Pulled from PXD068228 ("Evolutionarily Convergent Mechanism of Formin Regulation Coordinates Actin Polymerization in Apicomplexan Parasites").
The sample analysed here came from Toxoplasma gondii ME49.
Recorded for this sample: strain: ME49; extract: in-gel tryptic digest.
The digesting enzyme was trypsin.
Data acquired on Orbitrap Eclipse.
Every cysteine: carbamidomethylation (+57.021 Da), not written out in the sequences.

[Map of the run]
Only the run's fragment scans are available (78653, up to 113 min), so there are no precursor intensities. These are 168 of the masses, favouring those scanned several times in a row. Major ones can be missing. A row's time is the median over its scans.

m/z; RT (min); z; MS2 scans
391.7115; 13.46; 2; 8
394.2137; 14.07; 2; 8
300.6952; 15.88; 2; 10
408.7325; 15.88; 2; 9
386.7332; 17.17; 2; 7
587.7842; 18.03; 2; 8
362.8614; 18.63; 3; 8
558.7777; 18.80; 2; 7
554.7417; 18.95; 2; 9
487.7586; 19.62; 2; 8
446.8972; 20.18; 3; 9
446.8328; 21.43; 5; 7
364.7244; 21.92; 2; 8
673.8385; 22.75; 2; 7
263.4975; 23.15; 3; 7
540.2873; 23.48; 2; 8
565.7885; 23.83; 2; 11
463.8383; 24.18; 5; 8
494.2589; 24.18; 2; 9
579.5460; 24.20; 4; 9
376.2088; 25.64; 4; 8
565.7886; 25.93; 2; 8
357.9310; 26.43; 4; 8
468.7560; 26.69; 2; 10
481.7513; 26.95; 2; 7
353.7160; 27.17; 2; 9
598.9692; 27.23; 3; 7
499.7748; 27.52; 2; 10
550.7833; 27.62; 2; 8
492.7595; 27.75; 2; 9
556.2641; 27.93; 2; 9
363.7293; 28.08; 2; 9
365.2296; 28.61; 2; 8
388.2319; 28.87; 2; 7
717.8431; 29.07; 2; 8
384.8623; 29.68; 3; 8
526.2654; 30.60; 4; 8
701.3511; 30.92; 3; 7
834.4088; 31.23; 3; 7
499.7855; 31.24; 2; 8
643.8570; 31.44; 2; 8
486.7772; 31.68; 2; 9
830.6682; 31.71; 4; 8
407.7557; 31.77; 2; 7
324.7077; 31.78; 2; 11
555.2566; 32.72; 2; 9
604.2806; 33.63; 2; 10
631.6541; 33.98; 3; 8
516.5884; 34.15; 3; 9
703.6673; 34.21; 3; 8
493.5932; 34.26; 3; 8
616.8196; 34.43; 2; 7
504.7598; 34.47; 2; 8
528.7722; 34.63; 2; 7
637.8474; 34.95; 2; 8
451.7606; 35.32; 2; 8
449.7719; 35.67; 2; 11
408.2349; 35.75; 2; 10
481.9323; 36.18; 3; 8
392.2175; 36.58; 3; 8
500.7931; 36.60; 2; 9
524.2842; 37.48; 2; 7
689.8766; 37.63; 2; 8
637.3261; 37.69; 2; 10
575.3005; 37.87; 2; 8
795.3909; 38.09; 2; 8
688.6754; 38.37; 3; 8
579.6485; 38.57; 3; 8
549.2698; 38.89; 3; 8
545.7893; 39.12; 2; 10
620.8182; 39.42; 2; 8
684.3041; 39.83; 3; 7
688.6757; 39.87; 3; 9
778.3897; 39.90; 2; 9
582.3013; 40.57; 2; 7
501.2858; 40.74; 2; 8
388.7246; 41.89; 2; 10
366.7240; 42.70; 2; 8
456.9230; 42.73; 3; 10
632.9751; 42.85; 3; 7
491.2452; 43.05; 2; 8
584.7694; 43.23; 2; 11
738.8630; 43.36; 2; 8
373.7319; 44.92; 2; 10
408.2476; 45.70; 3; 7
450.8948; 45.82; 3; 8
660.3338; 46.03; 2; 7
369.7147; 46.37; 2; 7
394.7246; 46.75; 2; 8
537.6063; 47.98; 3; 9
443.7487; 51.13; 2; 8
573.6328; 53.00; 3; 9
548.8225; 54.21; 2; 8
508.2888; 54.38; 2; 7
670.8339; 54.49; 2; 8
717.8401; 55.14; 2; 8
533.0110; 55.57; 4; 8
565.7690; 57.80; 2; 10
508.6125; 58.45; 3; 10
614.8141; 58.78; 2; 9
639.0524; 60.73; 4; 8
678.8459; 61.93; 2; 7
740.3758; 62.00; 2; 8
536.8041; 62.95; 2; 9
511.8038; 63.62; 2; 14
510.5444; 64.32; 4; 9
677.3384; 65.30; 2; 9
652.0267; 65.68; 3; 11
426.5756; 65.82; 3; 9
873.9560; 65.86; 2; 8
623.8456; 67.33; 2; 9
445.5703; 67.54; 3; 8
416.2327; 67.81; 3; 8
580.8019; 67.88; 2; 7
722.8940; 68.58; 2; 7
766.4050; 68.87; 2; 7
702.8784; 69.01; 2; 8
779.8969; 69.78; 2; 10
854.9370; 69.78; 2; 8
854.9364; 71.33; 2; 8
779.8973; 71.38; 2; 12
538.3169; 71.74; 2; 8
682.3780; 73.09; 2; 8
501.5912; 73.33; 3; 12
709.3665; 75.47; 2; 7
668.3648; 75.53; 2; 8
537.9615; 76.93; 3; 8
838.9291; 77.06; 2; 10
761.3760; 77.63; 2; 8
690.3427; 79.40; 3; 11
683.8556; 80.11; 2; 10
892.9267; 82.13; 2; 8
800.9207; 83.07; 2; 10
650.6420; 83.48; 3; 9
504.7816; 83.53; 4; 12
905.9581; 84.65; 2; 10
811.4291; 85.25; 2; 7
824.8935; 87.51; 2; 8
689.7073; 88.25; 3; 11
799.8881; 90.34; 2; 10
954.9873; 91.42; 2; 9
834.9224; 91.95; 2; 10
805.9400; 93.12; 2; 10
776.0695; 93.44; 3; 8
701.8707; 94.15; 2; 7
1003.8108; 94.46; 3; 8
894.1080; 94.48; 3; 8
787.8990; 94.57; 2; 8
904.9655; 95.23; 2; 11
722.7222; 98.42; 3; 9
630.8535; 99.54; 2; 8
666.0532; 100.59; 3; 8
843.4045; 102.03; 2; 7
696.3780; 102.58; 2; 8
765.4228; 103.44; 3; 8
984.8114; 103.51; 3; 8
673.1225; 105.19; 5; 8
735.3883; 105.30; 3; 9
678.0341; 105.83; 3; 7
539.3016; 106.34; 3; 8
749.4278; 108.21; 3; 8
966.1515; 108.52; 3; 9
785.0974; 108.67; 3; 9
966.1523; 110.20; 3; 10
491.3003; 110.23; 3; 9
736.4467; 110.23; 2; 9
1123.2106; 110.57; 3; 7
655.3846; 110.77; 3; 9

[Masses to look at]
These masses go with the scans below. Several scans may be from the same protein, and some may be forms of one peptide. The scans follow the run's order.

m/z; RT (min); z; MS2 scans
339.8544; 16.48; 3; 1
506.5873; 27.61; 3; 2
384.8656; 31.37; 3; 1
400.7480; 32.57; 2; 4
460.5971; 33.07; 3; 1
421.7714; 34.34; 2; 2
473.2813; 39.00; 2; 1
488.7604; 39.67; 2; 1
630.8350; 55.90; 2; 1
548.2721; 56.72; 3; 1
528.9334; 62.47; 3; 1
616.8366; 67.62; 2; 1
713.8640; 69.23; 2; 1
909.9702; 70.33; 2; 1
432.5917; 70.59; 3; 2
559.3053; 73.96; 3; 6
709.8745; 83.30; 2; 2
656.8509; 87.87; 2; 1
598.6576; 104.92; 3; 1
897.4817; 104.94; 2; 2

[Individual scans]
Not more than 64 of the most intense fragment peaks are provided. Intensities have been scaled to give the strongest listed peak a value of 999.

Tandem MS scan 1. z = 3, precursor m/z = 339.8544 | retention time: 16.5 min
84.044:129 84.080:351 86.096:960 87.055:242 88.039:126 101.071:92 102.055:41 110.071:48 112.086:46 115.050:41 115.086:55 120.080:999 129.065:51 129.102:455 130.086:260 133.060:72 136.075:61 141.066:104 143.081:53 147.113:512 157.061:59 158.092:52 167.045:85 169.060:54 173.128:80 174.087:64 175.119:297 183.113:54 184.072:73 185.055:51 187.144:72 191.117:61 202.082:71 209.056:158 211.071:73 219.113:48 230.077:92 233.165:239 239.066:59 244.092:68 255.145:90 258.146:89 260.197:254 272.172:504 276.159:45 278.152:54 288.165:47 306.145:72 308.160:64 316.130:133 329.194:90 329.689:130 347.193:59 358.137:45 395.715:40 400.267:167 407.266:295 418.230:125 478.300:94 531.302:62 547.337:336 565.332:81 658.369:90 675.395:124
Assignments: y1 = 175.12; y2 = 272.17; y3 = 400.27; y4 = 547.34; y5 = 675.40; y6^2 = 395.72; y1-NH3 = 158.09; y2-NH3 = 255.15; y5-NH3 = 658.37; y5-NH3^2 = 329.69; int NDQ = 358.14; immonium Q-NH3 = 84.04; immonium K-NH3 = 84.08; immonium L/I = 86.10; immonium N = 87.06; immonium D = 88.04; immonium Q = 101.07; immonium R-NH3 = 112.09; immonium F = 120.08
Rank 1: LNDQFKPR 0.99

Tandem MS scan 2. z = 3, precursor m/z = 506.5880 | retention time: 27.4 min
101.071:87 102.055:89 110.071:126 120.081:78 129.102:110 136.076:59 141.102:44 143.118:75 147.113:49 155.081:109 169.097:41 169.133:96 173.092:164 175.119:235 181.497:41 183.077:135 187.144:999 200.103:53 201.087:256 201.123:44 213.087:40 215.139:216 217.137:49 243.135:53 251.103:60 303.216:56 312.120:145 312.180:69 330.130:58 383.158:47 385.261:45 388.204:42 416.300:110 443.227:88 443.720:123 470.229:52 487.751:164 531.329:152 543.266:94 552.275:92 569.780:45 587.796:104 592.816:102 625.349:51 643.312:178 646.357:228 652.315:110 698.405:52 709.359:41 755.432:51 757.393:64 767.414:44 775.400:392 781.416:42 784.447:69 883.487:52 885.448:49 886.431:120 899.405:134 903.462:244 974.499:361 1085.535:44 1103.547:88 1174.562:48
Assignments: y1 = 175.12; y2 = 303.22; y3 = 416.30; y4 = 531.33; y5 = 646.36; y6 = 775.40; y6^2 = 388.20; y7 = 903.46; y8 = 974.50; y8^2 = 487.75; y9 = 1103.55; y9^2 = 552.28; y10^2 = 587.80; y11^2 = 652.32; b2 = 215.14; y6-H2O = 757.39; y7-H2O = 885.45; y7-NH3 = 886.43; y7-H2O^2 = 443.23; y7-NH3^2 = 443.72; y9-H2O = 1085.54; y9-H2O^2 = 543.27; y11-H2O^2 = 643.31; a2 = 187.14; int EA-CO = 173.09; int EA-H2O = 183.08; int AQ = 200.10; int EA = 201.09; int LE = 243.14; int EAE-H2O = 312.12; int EAE = 330.13; immonium Q = 101.07; immonium E = 102.06
Rank 1: TLEAEAQEDDLKR 0.99

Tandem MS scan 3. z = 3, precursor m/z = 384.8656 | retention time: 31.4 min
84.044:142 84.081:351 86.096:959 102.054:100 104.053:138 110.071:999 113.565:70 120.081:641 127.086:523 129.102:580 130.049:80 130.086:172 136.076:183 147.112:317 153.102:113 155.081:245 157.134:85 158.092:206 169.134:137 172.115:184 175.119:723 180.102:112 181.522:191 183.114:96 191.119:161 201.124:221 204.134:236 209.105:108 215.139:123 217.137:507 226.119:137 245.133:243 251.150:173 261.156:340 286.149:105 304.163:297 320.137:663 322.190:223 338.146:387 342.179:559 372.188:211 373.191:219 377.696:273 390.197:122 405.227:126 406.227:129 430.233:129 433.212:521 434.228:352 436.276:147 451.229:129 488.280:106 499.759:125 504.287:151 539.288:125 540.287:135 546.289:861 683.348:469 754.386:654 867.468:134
Assignments: y1 = 175.12; y2 = 304.16; y4 = 546.29; y5 = 683.35; y5^2 = 342.18; y6 = 754.39; y6^2 = 377.70; y7 = 867.47; y8^2 = 499.76; b2 = 155.08; y1-NH3 = 158.09; y2-H2O = 286.15; a2 = 127.09; int AH = 209.11; int ML-CO = 217.14; int ML = 245.13; int HL = 251.15; int LAH = 322.19; int AHLE = 451.23; immonium E-H2O = 84.04; immonium L/I = 86.10; immonium E = 102.05; immonium M = 104.05; immonium H = 110.07
Rank 1: GPMLAHLEER 0.99

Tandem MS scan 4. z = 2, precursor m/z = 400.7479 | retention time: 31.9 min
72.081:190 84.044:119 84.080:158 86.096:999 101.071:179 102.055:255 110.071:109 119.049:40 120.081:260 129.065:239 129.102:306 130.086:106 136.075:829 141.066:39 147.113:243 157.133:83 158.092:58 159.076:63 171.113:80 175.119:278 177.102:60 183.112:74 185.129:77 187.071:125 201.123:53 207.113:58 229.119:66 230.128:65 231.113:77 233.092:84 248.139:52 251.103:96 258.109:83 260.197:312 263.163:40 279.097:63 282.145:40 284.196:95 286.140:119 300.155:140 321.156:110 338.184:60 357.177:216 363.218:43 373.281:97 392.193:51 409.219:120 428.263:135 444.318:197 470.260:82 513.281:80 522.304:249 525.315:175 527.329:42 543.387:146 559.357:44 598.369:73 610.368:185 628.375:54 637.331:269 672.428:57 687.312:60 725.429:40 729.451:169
Assignments: y1 = 147.11; y2 = 260.20; y3 = 373.28; y4 = 444.32; y5 = 543.39; y6 = 672.43; y7 = 729.45; b2 = 129.07; b3 = 258.11; b4 = 357.18; y1-H2O = 129.10; y1-NH3 = 130.09; a2 = 101.07; int EVA-H2O = 282.15; int VAI = 284.20; int GEV = 286.14; int EVA = 300.16; immonium V = 72.08; immonium E-H2O = 84.04; immonium K-NH3 = 84.08; immonium L/I = 86.10; immonium E = 102.06
Rank 1: AGEVAILK 0.99

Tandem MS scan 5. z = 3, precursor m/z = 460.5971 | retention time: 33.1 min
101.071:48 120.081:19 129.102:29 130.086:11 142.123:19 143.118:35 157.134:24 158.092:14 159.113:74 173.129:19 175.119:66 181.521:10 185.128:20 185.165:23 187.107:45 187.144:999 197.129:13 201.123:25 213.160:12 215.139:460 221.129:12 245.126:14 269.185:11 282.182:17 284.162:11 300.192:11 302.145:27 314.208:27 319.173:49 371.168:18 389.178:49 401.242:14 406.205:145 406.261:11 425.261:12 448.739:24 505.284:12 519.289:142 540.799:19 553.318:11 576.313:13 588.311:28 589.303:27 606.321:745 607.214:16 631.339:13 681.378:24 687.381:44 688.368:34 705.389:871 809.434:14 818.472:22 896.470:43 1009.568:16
Assignments: y1 = 175.12; y3 = 425.26; y4 = 553.32; y5 = 681.38; y6 = 809.43; y7 = 896.47; y7^2 = 448.74; y8^2 = 505.28; y9^2 = 540.80; b2 = 187.11; b3 = 300.19; y1-NH3 = 158.09; b3-H2O = 282.18; a2 = 159.11; immonium Q = 101.07
Rank 1: SVIALSQQQHIR 0.90
Probably co-isolated: TLVSLSGSR [z=2] - b2 = 215.14; b3 = 314.21; y3 = 319.17; b4 = 401.24; y4 = 406.21; y5 = 519.29; y6 = 606.32; y7 = 705.39; y8 = 818.47

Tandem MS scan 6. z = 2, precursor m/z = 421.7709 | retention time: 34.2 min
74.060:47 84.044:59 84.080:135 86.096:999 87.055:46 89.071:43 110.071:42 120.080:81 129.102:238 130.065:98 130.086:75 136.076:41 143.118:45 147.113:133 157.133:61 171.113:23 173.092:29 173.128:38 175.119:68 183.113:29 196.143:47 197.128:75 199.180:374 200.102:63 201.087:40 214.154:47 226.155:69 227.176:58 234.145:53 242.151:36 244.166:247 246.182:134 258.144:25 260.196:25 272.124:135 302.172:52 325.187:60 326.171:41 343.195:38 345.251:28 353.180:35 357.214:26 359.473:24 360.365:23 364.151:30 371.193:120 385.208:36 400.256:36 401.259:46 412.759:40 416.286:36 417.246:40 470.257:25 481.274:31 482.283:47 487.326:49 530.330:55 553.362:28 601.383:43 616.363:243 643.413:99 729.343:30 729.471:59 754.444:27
Assignments: y1 = 147.11; y2 = 246.18; y3 = 345.25; y4 = 416.29; y5 = 487.33; y5^2 = 244.17; y6 = 616.36; b2 = 227.18; y1-H2O = 129.10; y1-NH3 = 130.09; a2 = 199.18; int AV-CO = 143.12; int AV = 171.11; int EA-CO = 173.09; int EA = 201.09; int AAV = 242.15; int EAA = 272.12; int EAAV = 371.19; int IEAA = 385.21; immonium E-H2O = 84.04; immonium K-NH3 = 84.08; immonium L/I = 86.10
Rank 1: LIEAAVVK 0.99

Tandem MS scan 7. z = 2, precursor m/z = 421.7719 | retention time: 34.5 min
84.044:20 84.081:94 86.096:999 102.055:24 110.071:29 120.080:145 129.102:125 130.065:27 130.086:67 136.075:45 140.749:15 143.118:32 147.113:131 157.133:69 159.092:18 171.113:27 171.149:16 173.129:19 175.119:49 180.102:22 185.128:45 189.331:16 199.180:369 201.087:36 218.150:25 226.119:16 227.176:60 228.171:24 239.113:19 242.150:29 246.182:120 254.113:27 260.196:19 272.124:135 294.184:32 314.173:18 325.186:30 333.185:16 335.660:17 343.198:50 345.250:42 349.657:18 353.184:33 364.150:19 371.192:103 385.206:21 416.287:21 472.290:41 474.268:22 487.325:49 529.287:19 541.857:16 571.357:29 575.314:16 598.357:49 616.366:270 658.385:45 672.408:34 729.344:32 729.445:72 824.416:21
The same precursor as scan 6 and at about the same time. Recurring here: scan 6's b2, y1, y2, y3, y4, y5 and y6.
Assignments: y1 = 147.11; y2 = 246.18; y3 = 345.25; y4 = 416.29; y5 = 487.33; y6 = 616.37; y7 = 729.45; b2 = 227.18; y1-H2O = 129.10; y1-NH3 = 130.09; y2-H2O = 228.17; y6-H2O = 598.36; a2 = 199.18; int AV-CO = 143.12; int AV = 171.11; int EA = 201.09; int AAV = 242.15; int EAA-H2O = 254.11; int EAA = 272.12; int IEA = 314.17; int EAAV = 371.19; int IEAA = 385.21; immonium E-H2O = 84.04; immonium K-NH3 = 84.08; immonium L/I = 86.10; immonium E = 102.06
Rank 1: LIEAAVVK 0.99

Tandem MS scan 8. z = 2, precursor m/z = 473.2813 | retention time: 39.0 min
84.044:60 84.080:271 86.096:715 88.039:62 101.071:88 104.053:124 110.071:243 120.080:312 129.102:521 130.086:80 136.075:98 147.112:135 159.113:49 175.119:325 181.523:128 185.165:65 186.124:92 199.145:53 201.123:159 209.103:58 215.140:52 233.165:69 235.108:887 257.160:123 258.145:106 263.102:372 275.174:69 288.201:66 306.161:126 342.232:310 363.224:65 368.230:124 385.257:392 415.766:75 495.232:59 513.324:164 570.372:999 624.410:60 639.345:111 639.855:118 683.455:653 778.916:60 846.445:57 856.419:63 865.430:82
Assignments: y1 = 175.12; y2 = 288.20; y3 = 385.26; y5 = 570.37; y6 = 683.46; y6^2 = 342.23; y7^2 = 415.77; b2 = 263.10; y3-NH3 = 368.23; a1 = 88.04; a2 = 235.11; int GK = 186.12; immonium K-NH3 = 84.08; immonium L/I = 86.10; immonium F = 120.08
Rank 1: DFLGKPLR 0.99

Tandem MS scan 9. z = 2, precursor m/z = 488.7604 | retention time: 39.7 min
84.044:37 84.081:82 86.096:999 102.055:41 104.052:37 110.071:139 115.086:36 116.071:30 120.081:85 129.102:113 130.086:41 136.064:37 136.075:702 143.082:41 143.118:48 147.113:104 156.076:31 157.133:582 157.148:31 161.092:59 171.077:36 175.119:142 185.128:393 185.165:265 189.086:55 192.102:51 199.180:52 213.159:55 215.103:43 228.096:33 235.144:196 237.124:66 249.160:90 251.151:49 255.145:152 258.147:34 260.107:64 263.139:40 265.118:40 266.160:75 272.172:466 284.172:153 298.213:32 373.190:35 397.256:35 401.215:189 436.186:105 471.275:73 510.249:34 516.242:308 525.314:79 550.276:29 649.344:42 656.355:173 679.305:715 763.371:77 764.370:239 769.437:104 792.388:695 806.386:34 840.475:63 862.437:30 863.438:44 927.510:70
Assignments: y1 = 175.12; y2 = 272.17; y3 = 401.22; y4 = 516.24; y5 = 679.31; y6 = 792.39; b2 = 185.13; b3 = 298.21; y2-NH3 = 255.15; a2 = 157.13; immonium E-H2O = 84.04; immonium L/I = 86.10; immonium E = 102.06; immonium Y = 136.08
Rank 1: ALLYDEPR 0.99
Probably co-isolated: VYTSSSAIMQIHK [z=3] - y1 = 147.11; b2 = 263.14; y2 = 284.17; y3 = 397.26; y4 = 525.31; y5 = 656.36; y6 = 769.44; y7 = 840.48; y8 = 927.51

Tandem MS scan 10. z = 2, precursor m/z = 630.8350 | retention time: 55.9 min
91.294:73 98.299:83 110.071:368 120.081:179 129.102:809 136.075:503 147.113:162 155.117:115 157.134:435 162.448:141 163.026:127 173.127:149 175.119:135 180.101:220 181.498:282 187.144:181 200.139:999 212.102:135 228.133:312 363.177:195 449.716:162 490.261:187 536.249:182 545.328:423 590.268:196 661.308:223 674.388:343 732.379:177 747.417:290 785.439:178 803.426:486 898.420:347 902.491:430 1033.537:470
Assignments: y1 = 147.11; y4 = 490.26; y6 = 674.39; y7 = 803.43; y8 = 902.49; y9 = 1033.54; b2 = 228.13; y1-H2O = 129.10; a2 = 200.14
Rank 1: NIMVEALQQSK 0.99

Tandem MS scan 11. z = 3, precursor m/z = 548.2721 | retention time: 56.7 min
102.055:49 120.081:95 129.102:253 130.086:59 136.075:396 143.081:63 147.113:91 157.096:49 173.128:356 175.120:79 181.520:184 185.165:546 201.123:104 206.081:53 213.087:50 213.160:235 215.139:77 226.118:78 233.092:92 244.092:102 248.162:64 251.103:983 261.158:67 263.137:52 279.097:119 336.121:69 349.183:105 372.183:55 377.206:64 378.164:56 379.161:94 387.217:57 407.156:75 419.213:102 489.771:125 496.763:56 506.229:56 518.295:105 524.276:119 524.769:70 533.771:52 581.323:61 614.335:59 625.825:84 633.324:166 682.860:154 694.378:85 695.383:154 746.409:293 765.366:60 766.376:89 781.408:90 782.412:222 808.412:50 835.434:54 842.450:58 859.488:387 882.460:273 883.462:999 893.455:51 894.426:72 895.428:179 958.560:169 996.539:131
Assignments: y1 = 147.11; y2 = 261.16; y4 = 518.30; y5 = 633.32; y6 = 746.41; y7 = 859.49; y8 = 958.56; y12^2 = 682.86; b2 = 279.10; b3 = 336.12; b4 = 407.16; y1-H2O = 129.10; y1-NH3 = 130.09; y3-H2O = 372.18; y7-NH3 = 842.45; a2 = 251.10; a4 = 379.16; int GAD = 244.09; immonium E = 102.06; immonium Y = 136.08
Rank 1: DYGADYVILDKENK 0.99

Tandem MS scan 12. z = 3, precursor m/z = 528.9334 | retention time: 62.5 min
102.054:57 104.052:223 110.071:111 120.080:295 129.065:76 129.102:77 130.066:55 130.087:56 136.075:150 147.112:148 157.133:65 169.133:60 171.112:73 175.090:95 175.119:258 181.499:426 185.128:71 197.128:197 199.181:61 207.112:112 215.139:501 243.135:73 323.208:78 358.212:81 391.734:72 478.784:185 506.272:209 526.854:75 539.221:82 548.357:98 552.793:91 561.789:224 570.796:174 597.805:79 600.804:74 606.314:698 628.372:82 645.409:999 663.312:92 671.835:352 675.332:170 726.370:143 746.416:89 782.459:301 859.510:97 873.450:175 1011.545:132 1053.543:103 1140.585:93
Assignments: y1 = 175.12; y4 = 548.36; y5 = 645.41; y5^2 = 323.21; y6^2 = 391.73; y8 = 1011.55; y8^2 = 506.27; y9 = 1140.59; y9^2 = 570.80; y10^2 = 606.31; y11^2 = 671.84; b2 = 243.14; y9-H2O^2 = 561.79; y10-NH3^2 = 597.81; a1 = 102.05; a2 = 215.14; int PFI = 358.21; immonium M = 104.05; immonium H = 110.07; immonium F = 120.08
Rank 1: EIMAENDHPFIIR 0.99

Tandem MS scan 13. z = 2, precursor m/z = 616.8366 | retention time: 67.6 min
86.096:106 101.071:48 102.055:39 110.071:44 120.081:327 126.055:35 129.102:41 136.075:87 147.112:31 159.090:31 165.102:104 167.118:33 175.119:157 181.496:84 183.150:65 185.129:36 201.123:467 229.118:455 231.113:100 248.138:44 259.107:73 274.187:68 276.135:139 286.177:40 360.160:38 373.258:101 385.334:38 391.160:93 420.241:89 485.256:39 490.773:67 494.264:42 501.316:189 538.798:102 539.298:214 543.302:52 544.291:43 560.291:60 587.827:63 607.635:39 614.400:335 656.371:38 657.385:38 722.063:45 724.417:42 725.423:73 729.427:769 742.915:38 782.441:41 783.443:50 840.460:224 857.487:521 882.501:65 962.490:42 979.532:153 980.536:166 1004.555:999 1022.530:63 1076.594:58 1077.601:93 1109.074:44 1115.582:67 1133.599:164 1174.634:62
Assignments: y1 = 175.12; y2 = 274.19; y3 = 373.26; y4 = 501.32; y5 = 614.40; y6 = 729.43; y7 = 857.49; y8 = 1004.56; y9 = 1133.60; b2 = 229.12; y7-NH3 = 840.46; y7-H2O^2 = 420.24; y8-NH3^2 = 494.26; y9-H2O = 1115.58; a2 = 201.12; int FQ-CO = 248.14; int FQ = 276.14; int FQD = 391.16; immonium L/I = 86.10; immonium Q = 101.07; immonium E = 102.06; immonium F = 120.08
Rank 1: VEFQDLQVVR 0.99

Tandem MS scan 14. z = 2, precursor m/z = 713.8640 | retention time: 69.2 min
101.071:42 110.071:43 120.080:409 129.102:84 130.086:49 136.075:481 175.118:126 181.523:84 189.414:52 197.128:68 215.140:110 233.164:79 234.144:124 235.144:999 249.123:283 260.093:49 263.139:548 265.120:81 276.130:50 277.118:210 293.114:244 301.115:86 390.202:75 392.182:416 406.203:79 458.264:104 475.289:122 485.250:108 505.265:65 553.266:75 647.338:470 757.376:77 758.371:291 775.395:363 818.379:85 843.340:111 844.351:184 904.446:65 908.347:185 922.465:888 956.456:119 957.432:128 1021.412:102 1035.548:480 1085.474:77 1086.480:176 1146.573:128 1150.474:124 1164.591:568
Assignments: y2 = 234.14; y4 = 475.29; y6 = 647.34; y7 = 775.40; y8 = 922.47; y9 = 1035.55; y10 = 1164.59; b2 = 263.14; b3 = 392.18; b4 = 505.27; y1-H2O = 129.10; y1-NH3 = 130.09; y4-NH3 = 458.26; y7-NH3 = 758.37; y8-H2O = 904.45; y10-H2O = 1146.57; a2 = 235.14; int YE-CO = 265.12; int YE = 293.11; int QGD = 301.12; int ELF = 390.20; int YELF = 553.27; immonium Q = 101.07; immonium F = 120.08; immonium Y = 136.08
Rank 1: VYELFQGDQLSK 0.99

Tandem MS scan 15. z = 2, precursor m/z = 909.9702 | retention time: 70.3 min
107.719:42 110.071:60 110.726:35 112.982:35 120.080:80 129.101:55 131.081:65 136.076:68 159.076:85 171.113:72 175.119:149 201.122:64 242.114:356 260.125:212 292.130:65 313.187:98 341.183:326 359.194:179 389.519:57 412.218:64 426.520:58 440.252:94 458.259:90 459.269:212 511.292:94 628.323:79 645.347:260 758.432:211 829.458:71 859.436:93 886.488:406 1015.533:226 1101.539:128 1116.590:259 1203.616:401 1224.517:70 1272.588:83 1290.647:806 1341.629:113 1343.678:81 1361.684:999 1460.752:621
Assignments: y1 = 175.12; y4 = 459.27; y5 = 645.35; y6 = 758.43; y8 = 886.49; y9 = 1015.53; y10 = 1116.59; y11 = 1203.62; y12 = 1290.65; y13 = 1361.68; y14 = 1460.75; b2 = 159.08; b3 = 260.13; b4 = 359.19; b5 = 458.26; y5-NH3 = 628.32; y13-H2O = 1343.68; b3-H2O = 242.11; b4-H2O = 341.18; b5-H2O = 440.25; b6-H2O = 511.29; a2 = 131.08; int VA = 171.11; int TV = 201.12
Rank 1: SATVVASSTEGALWGVQR 0.99

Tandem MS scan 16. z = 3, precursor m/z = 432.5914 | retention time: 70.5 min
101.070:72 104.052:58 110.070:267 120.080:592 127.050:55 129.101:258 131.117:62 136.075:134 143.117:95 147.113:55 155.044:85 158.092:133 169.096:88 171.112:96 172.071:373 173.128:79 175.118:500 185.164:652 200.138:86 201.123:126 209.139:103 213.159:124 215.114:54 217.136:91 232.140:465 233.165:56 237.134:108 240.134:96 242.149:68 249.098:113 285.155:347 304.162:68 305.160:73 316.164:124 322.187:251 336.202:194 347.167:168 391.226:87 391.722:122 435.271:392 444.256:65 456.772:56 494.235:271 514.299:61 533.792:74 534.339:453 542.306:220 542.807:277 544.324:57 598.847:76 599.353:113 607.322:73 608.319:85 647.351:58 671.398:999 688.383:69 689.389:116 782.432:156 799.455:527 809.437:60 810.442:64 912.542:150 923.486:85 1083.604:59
Assignments: y1 = 175.12; y2 = 322.19; y3 = 435.27; y4 = 534.34; y5 = 671.40; y5^2 = 336.20; y6 = 799.46; y7 = 912.54; y7^2 = 456.77; y9 = 1083.60; y9^2 = 542.31; y10^2 = 598.85; b2 = 213.16; y1-NH3 = 158.09; y2-NH3 = 305.16; y6-NH3 = 782.43; y6-NH3^2 = 391.72; y9-NH3^2 = 533.79; a2 = 185.16; int LG-CO = 143.12; int LG = 171.11; int GN = 172.07; int HV-CO = 209.14; int HV = 237.13; int LQ = 242.15; int LGN = 285.16; immonium Q = 101.07; immonium H = 110.07; immonium F = 120.08; y9^2 iso1 = 542.81
Rank 1: VLGNLQHVLFR 0.99

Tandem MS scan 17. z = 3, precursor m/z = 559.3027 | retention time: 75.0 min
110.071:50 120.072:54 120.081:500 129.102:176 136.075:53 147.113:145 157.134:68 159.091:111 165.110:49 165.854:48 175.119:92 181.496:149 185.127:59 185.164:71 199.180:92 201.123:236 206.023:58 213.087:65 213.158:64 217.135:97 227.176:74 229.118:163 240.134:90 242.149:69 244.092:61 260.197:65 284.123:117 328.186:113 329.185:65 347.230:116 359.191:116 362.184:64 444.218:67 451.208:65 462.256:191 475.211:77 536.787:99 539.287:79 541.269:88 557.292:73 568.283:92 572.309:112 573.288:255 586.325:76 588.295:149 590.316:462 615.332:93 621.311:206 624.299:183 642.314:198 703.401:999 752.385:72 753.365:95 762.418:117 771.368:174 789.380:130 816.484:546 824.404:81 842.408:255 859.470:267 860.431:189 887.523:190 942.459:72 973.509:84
Assignments: y1 = 147.11; y2 = 260.20; y3 = 347.23; y4 = 462.26; y5 = 590.32; y6 = 703.40; y7 = 816.48; y8 = 887.52; b3 = 359.19; b6 = 642.31; b7 = 789.38; b9 = 973.51; y1-H2O = 129.10; y3-H2O^2 = 165.11; y5-H2O = 572.31; y5-NH3 = 573.29; b2-H2O = 240.13; b6-H2O = 624.30; b7-H2O = 771.37; b8-H2O = 842.41; int AL-CO = 157.13; int AL = 185.13; int LI-CO = 199.18; int SL = 201.12; int LI = 227.18; int IQ = 242.15; int QD = 244.09; int PAD = 284.12; immonium F = 120.08
Rank 1: EKTPADFALIQDSLK 0.99

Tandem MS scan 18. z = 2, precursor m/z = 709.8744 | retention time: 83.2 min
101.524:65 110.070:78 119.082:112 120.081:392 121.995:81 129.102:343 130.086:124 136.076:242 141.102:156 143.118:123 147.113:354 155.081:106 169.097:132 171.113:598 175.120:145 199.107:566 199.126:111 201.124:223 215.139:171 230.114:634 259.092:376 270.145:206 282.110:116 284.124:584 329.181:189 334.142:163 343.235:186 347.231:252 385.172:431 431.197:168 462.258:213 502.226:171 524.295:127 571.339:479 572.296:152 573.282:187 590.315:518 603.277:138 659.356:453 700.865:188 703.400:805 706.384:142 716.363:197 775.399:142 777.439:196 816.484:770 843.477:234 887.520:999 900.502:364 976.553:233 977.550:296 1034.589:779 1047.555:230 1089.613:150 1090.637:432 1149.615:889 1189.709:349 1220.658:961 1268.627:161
Compared with scan 17, the neutral mass is about 257.15 Da lighter. The peaks in common include that scan's y1, y3, y4, y5, y6, y7 and y8. Moved by the same mass: that scan's b6 to 385.17 (b4 here), b9 to 716.36 (b7 here).
Assignments: y1 = 147.11; y3 = 347.23; y4 = 462.26; y5 = 590.32; y6 = 703.40; y7 = 816.48; y8 = 887.52; y9 = 1034.59; y10 = 1149.62; y11 = 1220.66; y12^2 = 659.36; b2 = 199.11; b3 = 270.15; b4 = 385.17; b6 = 603.28; b7 = 716.36; y1-H2O = 129.10; y1-NH3 = 130.09; y5-NH3 = 573.28; a2 = 171.11; int PA-CO = 141.10; int PA = 169.10; int SL = 201.12; int PAD = 284.12; int ADF = 334.14; immonium F = 120.08
Rank 1: TPADFALIQDSLK 0.90

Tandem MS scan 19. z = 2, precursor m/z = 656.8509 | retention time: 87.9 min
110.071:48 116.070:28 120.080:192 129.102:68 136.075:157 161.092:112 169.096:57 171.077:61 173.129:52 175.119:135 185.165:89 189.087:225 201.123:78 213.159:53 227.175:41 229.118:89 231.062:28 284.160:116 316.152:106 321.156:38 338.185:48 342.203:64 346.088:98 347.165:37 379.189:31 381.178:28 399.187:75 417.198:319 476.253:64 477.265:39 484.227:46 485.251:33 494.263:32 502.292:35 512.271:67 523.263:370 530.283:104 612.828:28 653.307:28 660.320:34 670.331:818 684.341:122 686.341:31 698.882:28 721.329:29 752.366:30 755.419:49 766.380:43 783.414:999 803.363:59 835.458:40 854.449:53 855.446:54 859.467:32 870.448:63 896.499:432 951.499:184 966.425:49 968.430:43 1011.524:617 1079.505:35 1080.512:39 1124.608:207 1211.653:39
Assignments: y1 = 175.12; y2 = 338.19; y4 = 523.26; y5 = 670.33; y6 = 783.41; y7 = 896.50; y8 = 1011.52; y9 = 1124.61; b2 = 189.09; b4 = 417.20; b5 = 530.28; y2-NH3 = 321.16; y5-NH3 = 653.31; b2-H2O = 171.08; b3-H2O = 284.16; b4-H2O = 399.19; b5-H2O = 512.27; a2 = 161.09; int SL-CO = 173.13; int SL = 201.12; int IL = 227.18; int LD = 229.12; int SLD = 316.15; int LDI = 342.20; immonium F = 120.08; immonium Y = 136.08
Rank 1: TSLDILFGQYR 0.99

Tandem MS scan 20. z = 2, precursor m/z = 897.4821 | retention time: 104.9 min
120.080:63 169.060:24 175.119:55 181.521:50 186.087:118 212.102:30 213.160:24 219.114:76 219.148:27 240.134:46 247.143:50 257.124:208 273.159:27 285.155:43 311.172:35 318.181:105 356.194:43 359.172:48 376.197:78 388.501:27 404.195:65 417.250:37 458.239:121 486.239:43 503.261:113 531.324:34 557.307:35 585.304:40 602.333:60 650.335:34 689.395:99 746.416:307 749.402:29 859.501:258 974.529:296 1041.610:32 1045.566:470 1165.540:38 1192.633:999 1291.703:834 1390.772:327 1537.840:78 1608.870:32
Assignments: y1 = 175.12; y5 = 531.32; y7 = 689.40; y8 = 746.42; y9 = 859.50; y10 = 974.53; y11 = 1045.57; y12 = 1192.63; y13 = 1291.70; y14 = 1390.77; y15 = 1537.84; y16 = 1608.87; b2 = 186.09; b3 = 257.12; b4 = 404.20; b5 = 503.26; b6 = 602.33; b7 = 749.40; b2-NH3 = 169.06; b5-NH3 = 486.24; b6-NH3 = 585.30; a4 = 376.20; int AF = 219.11; int FV-CO = 219.15; int FV = 247.14; int AFV = 318.18; int AFVV = 417.25; immonium F = 120.08
Rank 1: GQAFVVFADLGSATAALR 0.99

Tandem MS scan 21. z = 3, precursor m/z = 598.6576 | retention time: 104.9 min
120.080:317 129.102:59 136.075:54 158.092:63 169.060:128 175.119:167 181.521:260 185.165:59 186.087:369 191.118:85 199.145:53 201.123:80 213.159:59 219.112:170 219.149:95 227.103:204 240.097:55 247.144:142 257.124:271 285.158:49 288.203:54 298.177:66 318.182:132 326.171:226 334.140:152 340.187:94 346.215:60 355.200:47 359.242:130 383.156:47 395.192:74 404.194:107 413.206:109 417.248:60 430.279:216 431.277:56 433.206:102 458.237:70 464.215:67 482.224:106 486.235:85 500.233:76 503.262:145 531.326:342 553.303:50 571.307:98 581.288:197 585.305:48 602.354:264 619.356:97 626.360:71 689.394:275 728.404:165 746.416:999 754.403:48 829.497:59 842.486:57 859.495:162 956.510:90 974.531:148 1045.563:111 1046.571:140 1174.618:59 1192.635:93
Same neutral mass as scan 20, at another charge and at about the same time. Recurring here: scan 20's y1, y5, y7, y8, y9, y10, y11 and y12.
Assignments: y1 = 175.12; y2 = 288.20; y3 = 359.24; y4 = 430.28; y5 = 531.33; y6 = 602.35; y7 = 689.39; y8 = 746.42; y9 = 859.50; y10 = 974.53; y11 = 1045.56; y12 = 1192.64; b2 = 186.09; b3 = 257.12; b4 = 404.19; b5 = 503.26; y8-H2O = 728.40; y9-NH3 = 842.49; y10-H2O = 956.51; y12-H2O = 1174.62; b2-NH3 = 169.06; b3-NH3 = 240.10; b5-NH3 = 486.24; b6-NH3 = 585.31; a2 = 158.09; int AF-CO = 191.12; int VV = 199.15; int AF = 219.11; int FV-CO = 219.15; int FV = 247.14; int AFV = 318.18; int FAD = 334.14; int FVV = 346.22; int AFVV = 417.25; int VFAD = 433.21; immonium F = 120.08; y11 iso1 = 1046.57
Rank 1: GQAFVVFADLGSATAALR 0.99

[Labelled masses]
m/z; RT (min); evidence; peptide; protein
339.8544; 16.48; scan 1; LNDQFKPR; Small nuclear ribonucleoprotein (A0A125YM14)
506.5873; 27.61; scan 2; TLEAEAQEDDLKR; a variant or close relative of PKG
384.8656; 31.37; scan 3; GPMLAHLEER; PKG
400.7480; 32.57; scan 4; AGEVAILK; PKG
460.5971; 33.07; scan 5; SVIALSQQQHIR; PKG
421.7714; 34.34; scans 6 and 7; LIEAAVVK; PKG
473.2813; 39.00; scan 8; DFLGKPLR; Small nuclear ribonucleoprotein (A0A125YM14)
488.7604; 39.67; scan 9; ALLYDEPR; a variant or close relative of PKG
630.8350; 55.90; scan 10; NIMVEALQQSK; PKG
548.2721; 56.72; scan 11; DYGADYVILDKENK; PKG
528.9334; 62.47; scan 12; EIMAENDHPFIIR; PKG
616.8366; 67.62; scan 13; VEFQDLQVVR; PKG
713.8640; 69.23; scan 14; VYELFQGDQLSK; PKG
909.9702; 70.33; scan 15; SATVVASSTEGALWGVQR; PKG
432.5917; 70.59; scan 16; VLGNLQHVLFR; PKG
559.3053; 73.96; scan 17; EKTPADFALIQDSLK; PKG
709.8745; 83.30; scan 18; TPADFALIQDSLK; PKG
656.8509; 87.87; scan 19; TSLDILFGQYR; Small nuclear ribonucleoprotein (A0A125YM14)
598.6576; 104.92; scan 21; GQAFVVFADLGSATAALR; Small nuclear ribonucleoprotein (A0A125YM14)
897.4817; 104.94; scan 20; GQAFVVFADLGSATAALR; Small nuclear ribonucleoprotein (A0A125YM14)

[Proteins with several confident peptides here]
- Scans 1, 8, 19, 20 and 21: 4 peptides of Small nuclear ribonucleoprotein (TGME49_209690, A0A125YM14). These scans cover residues 78-95, 101-108, 122-129 and 174-184 of its 233 residues.
- Scans 2, 3, 4, 5, 6, 7, 9, 10, 11, 12, 13, 14, 15, 16, 17 and 18: 15 peptides of cGMP-dependent protein kinase (PKG, Q8MMZ7) or of its close relatives.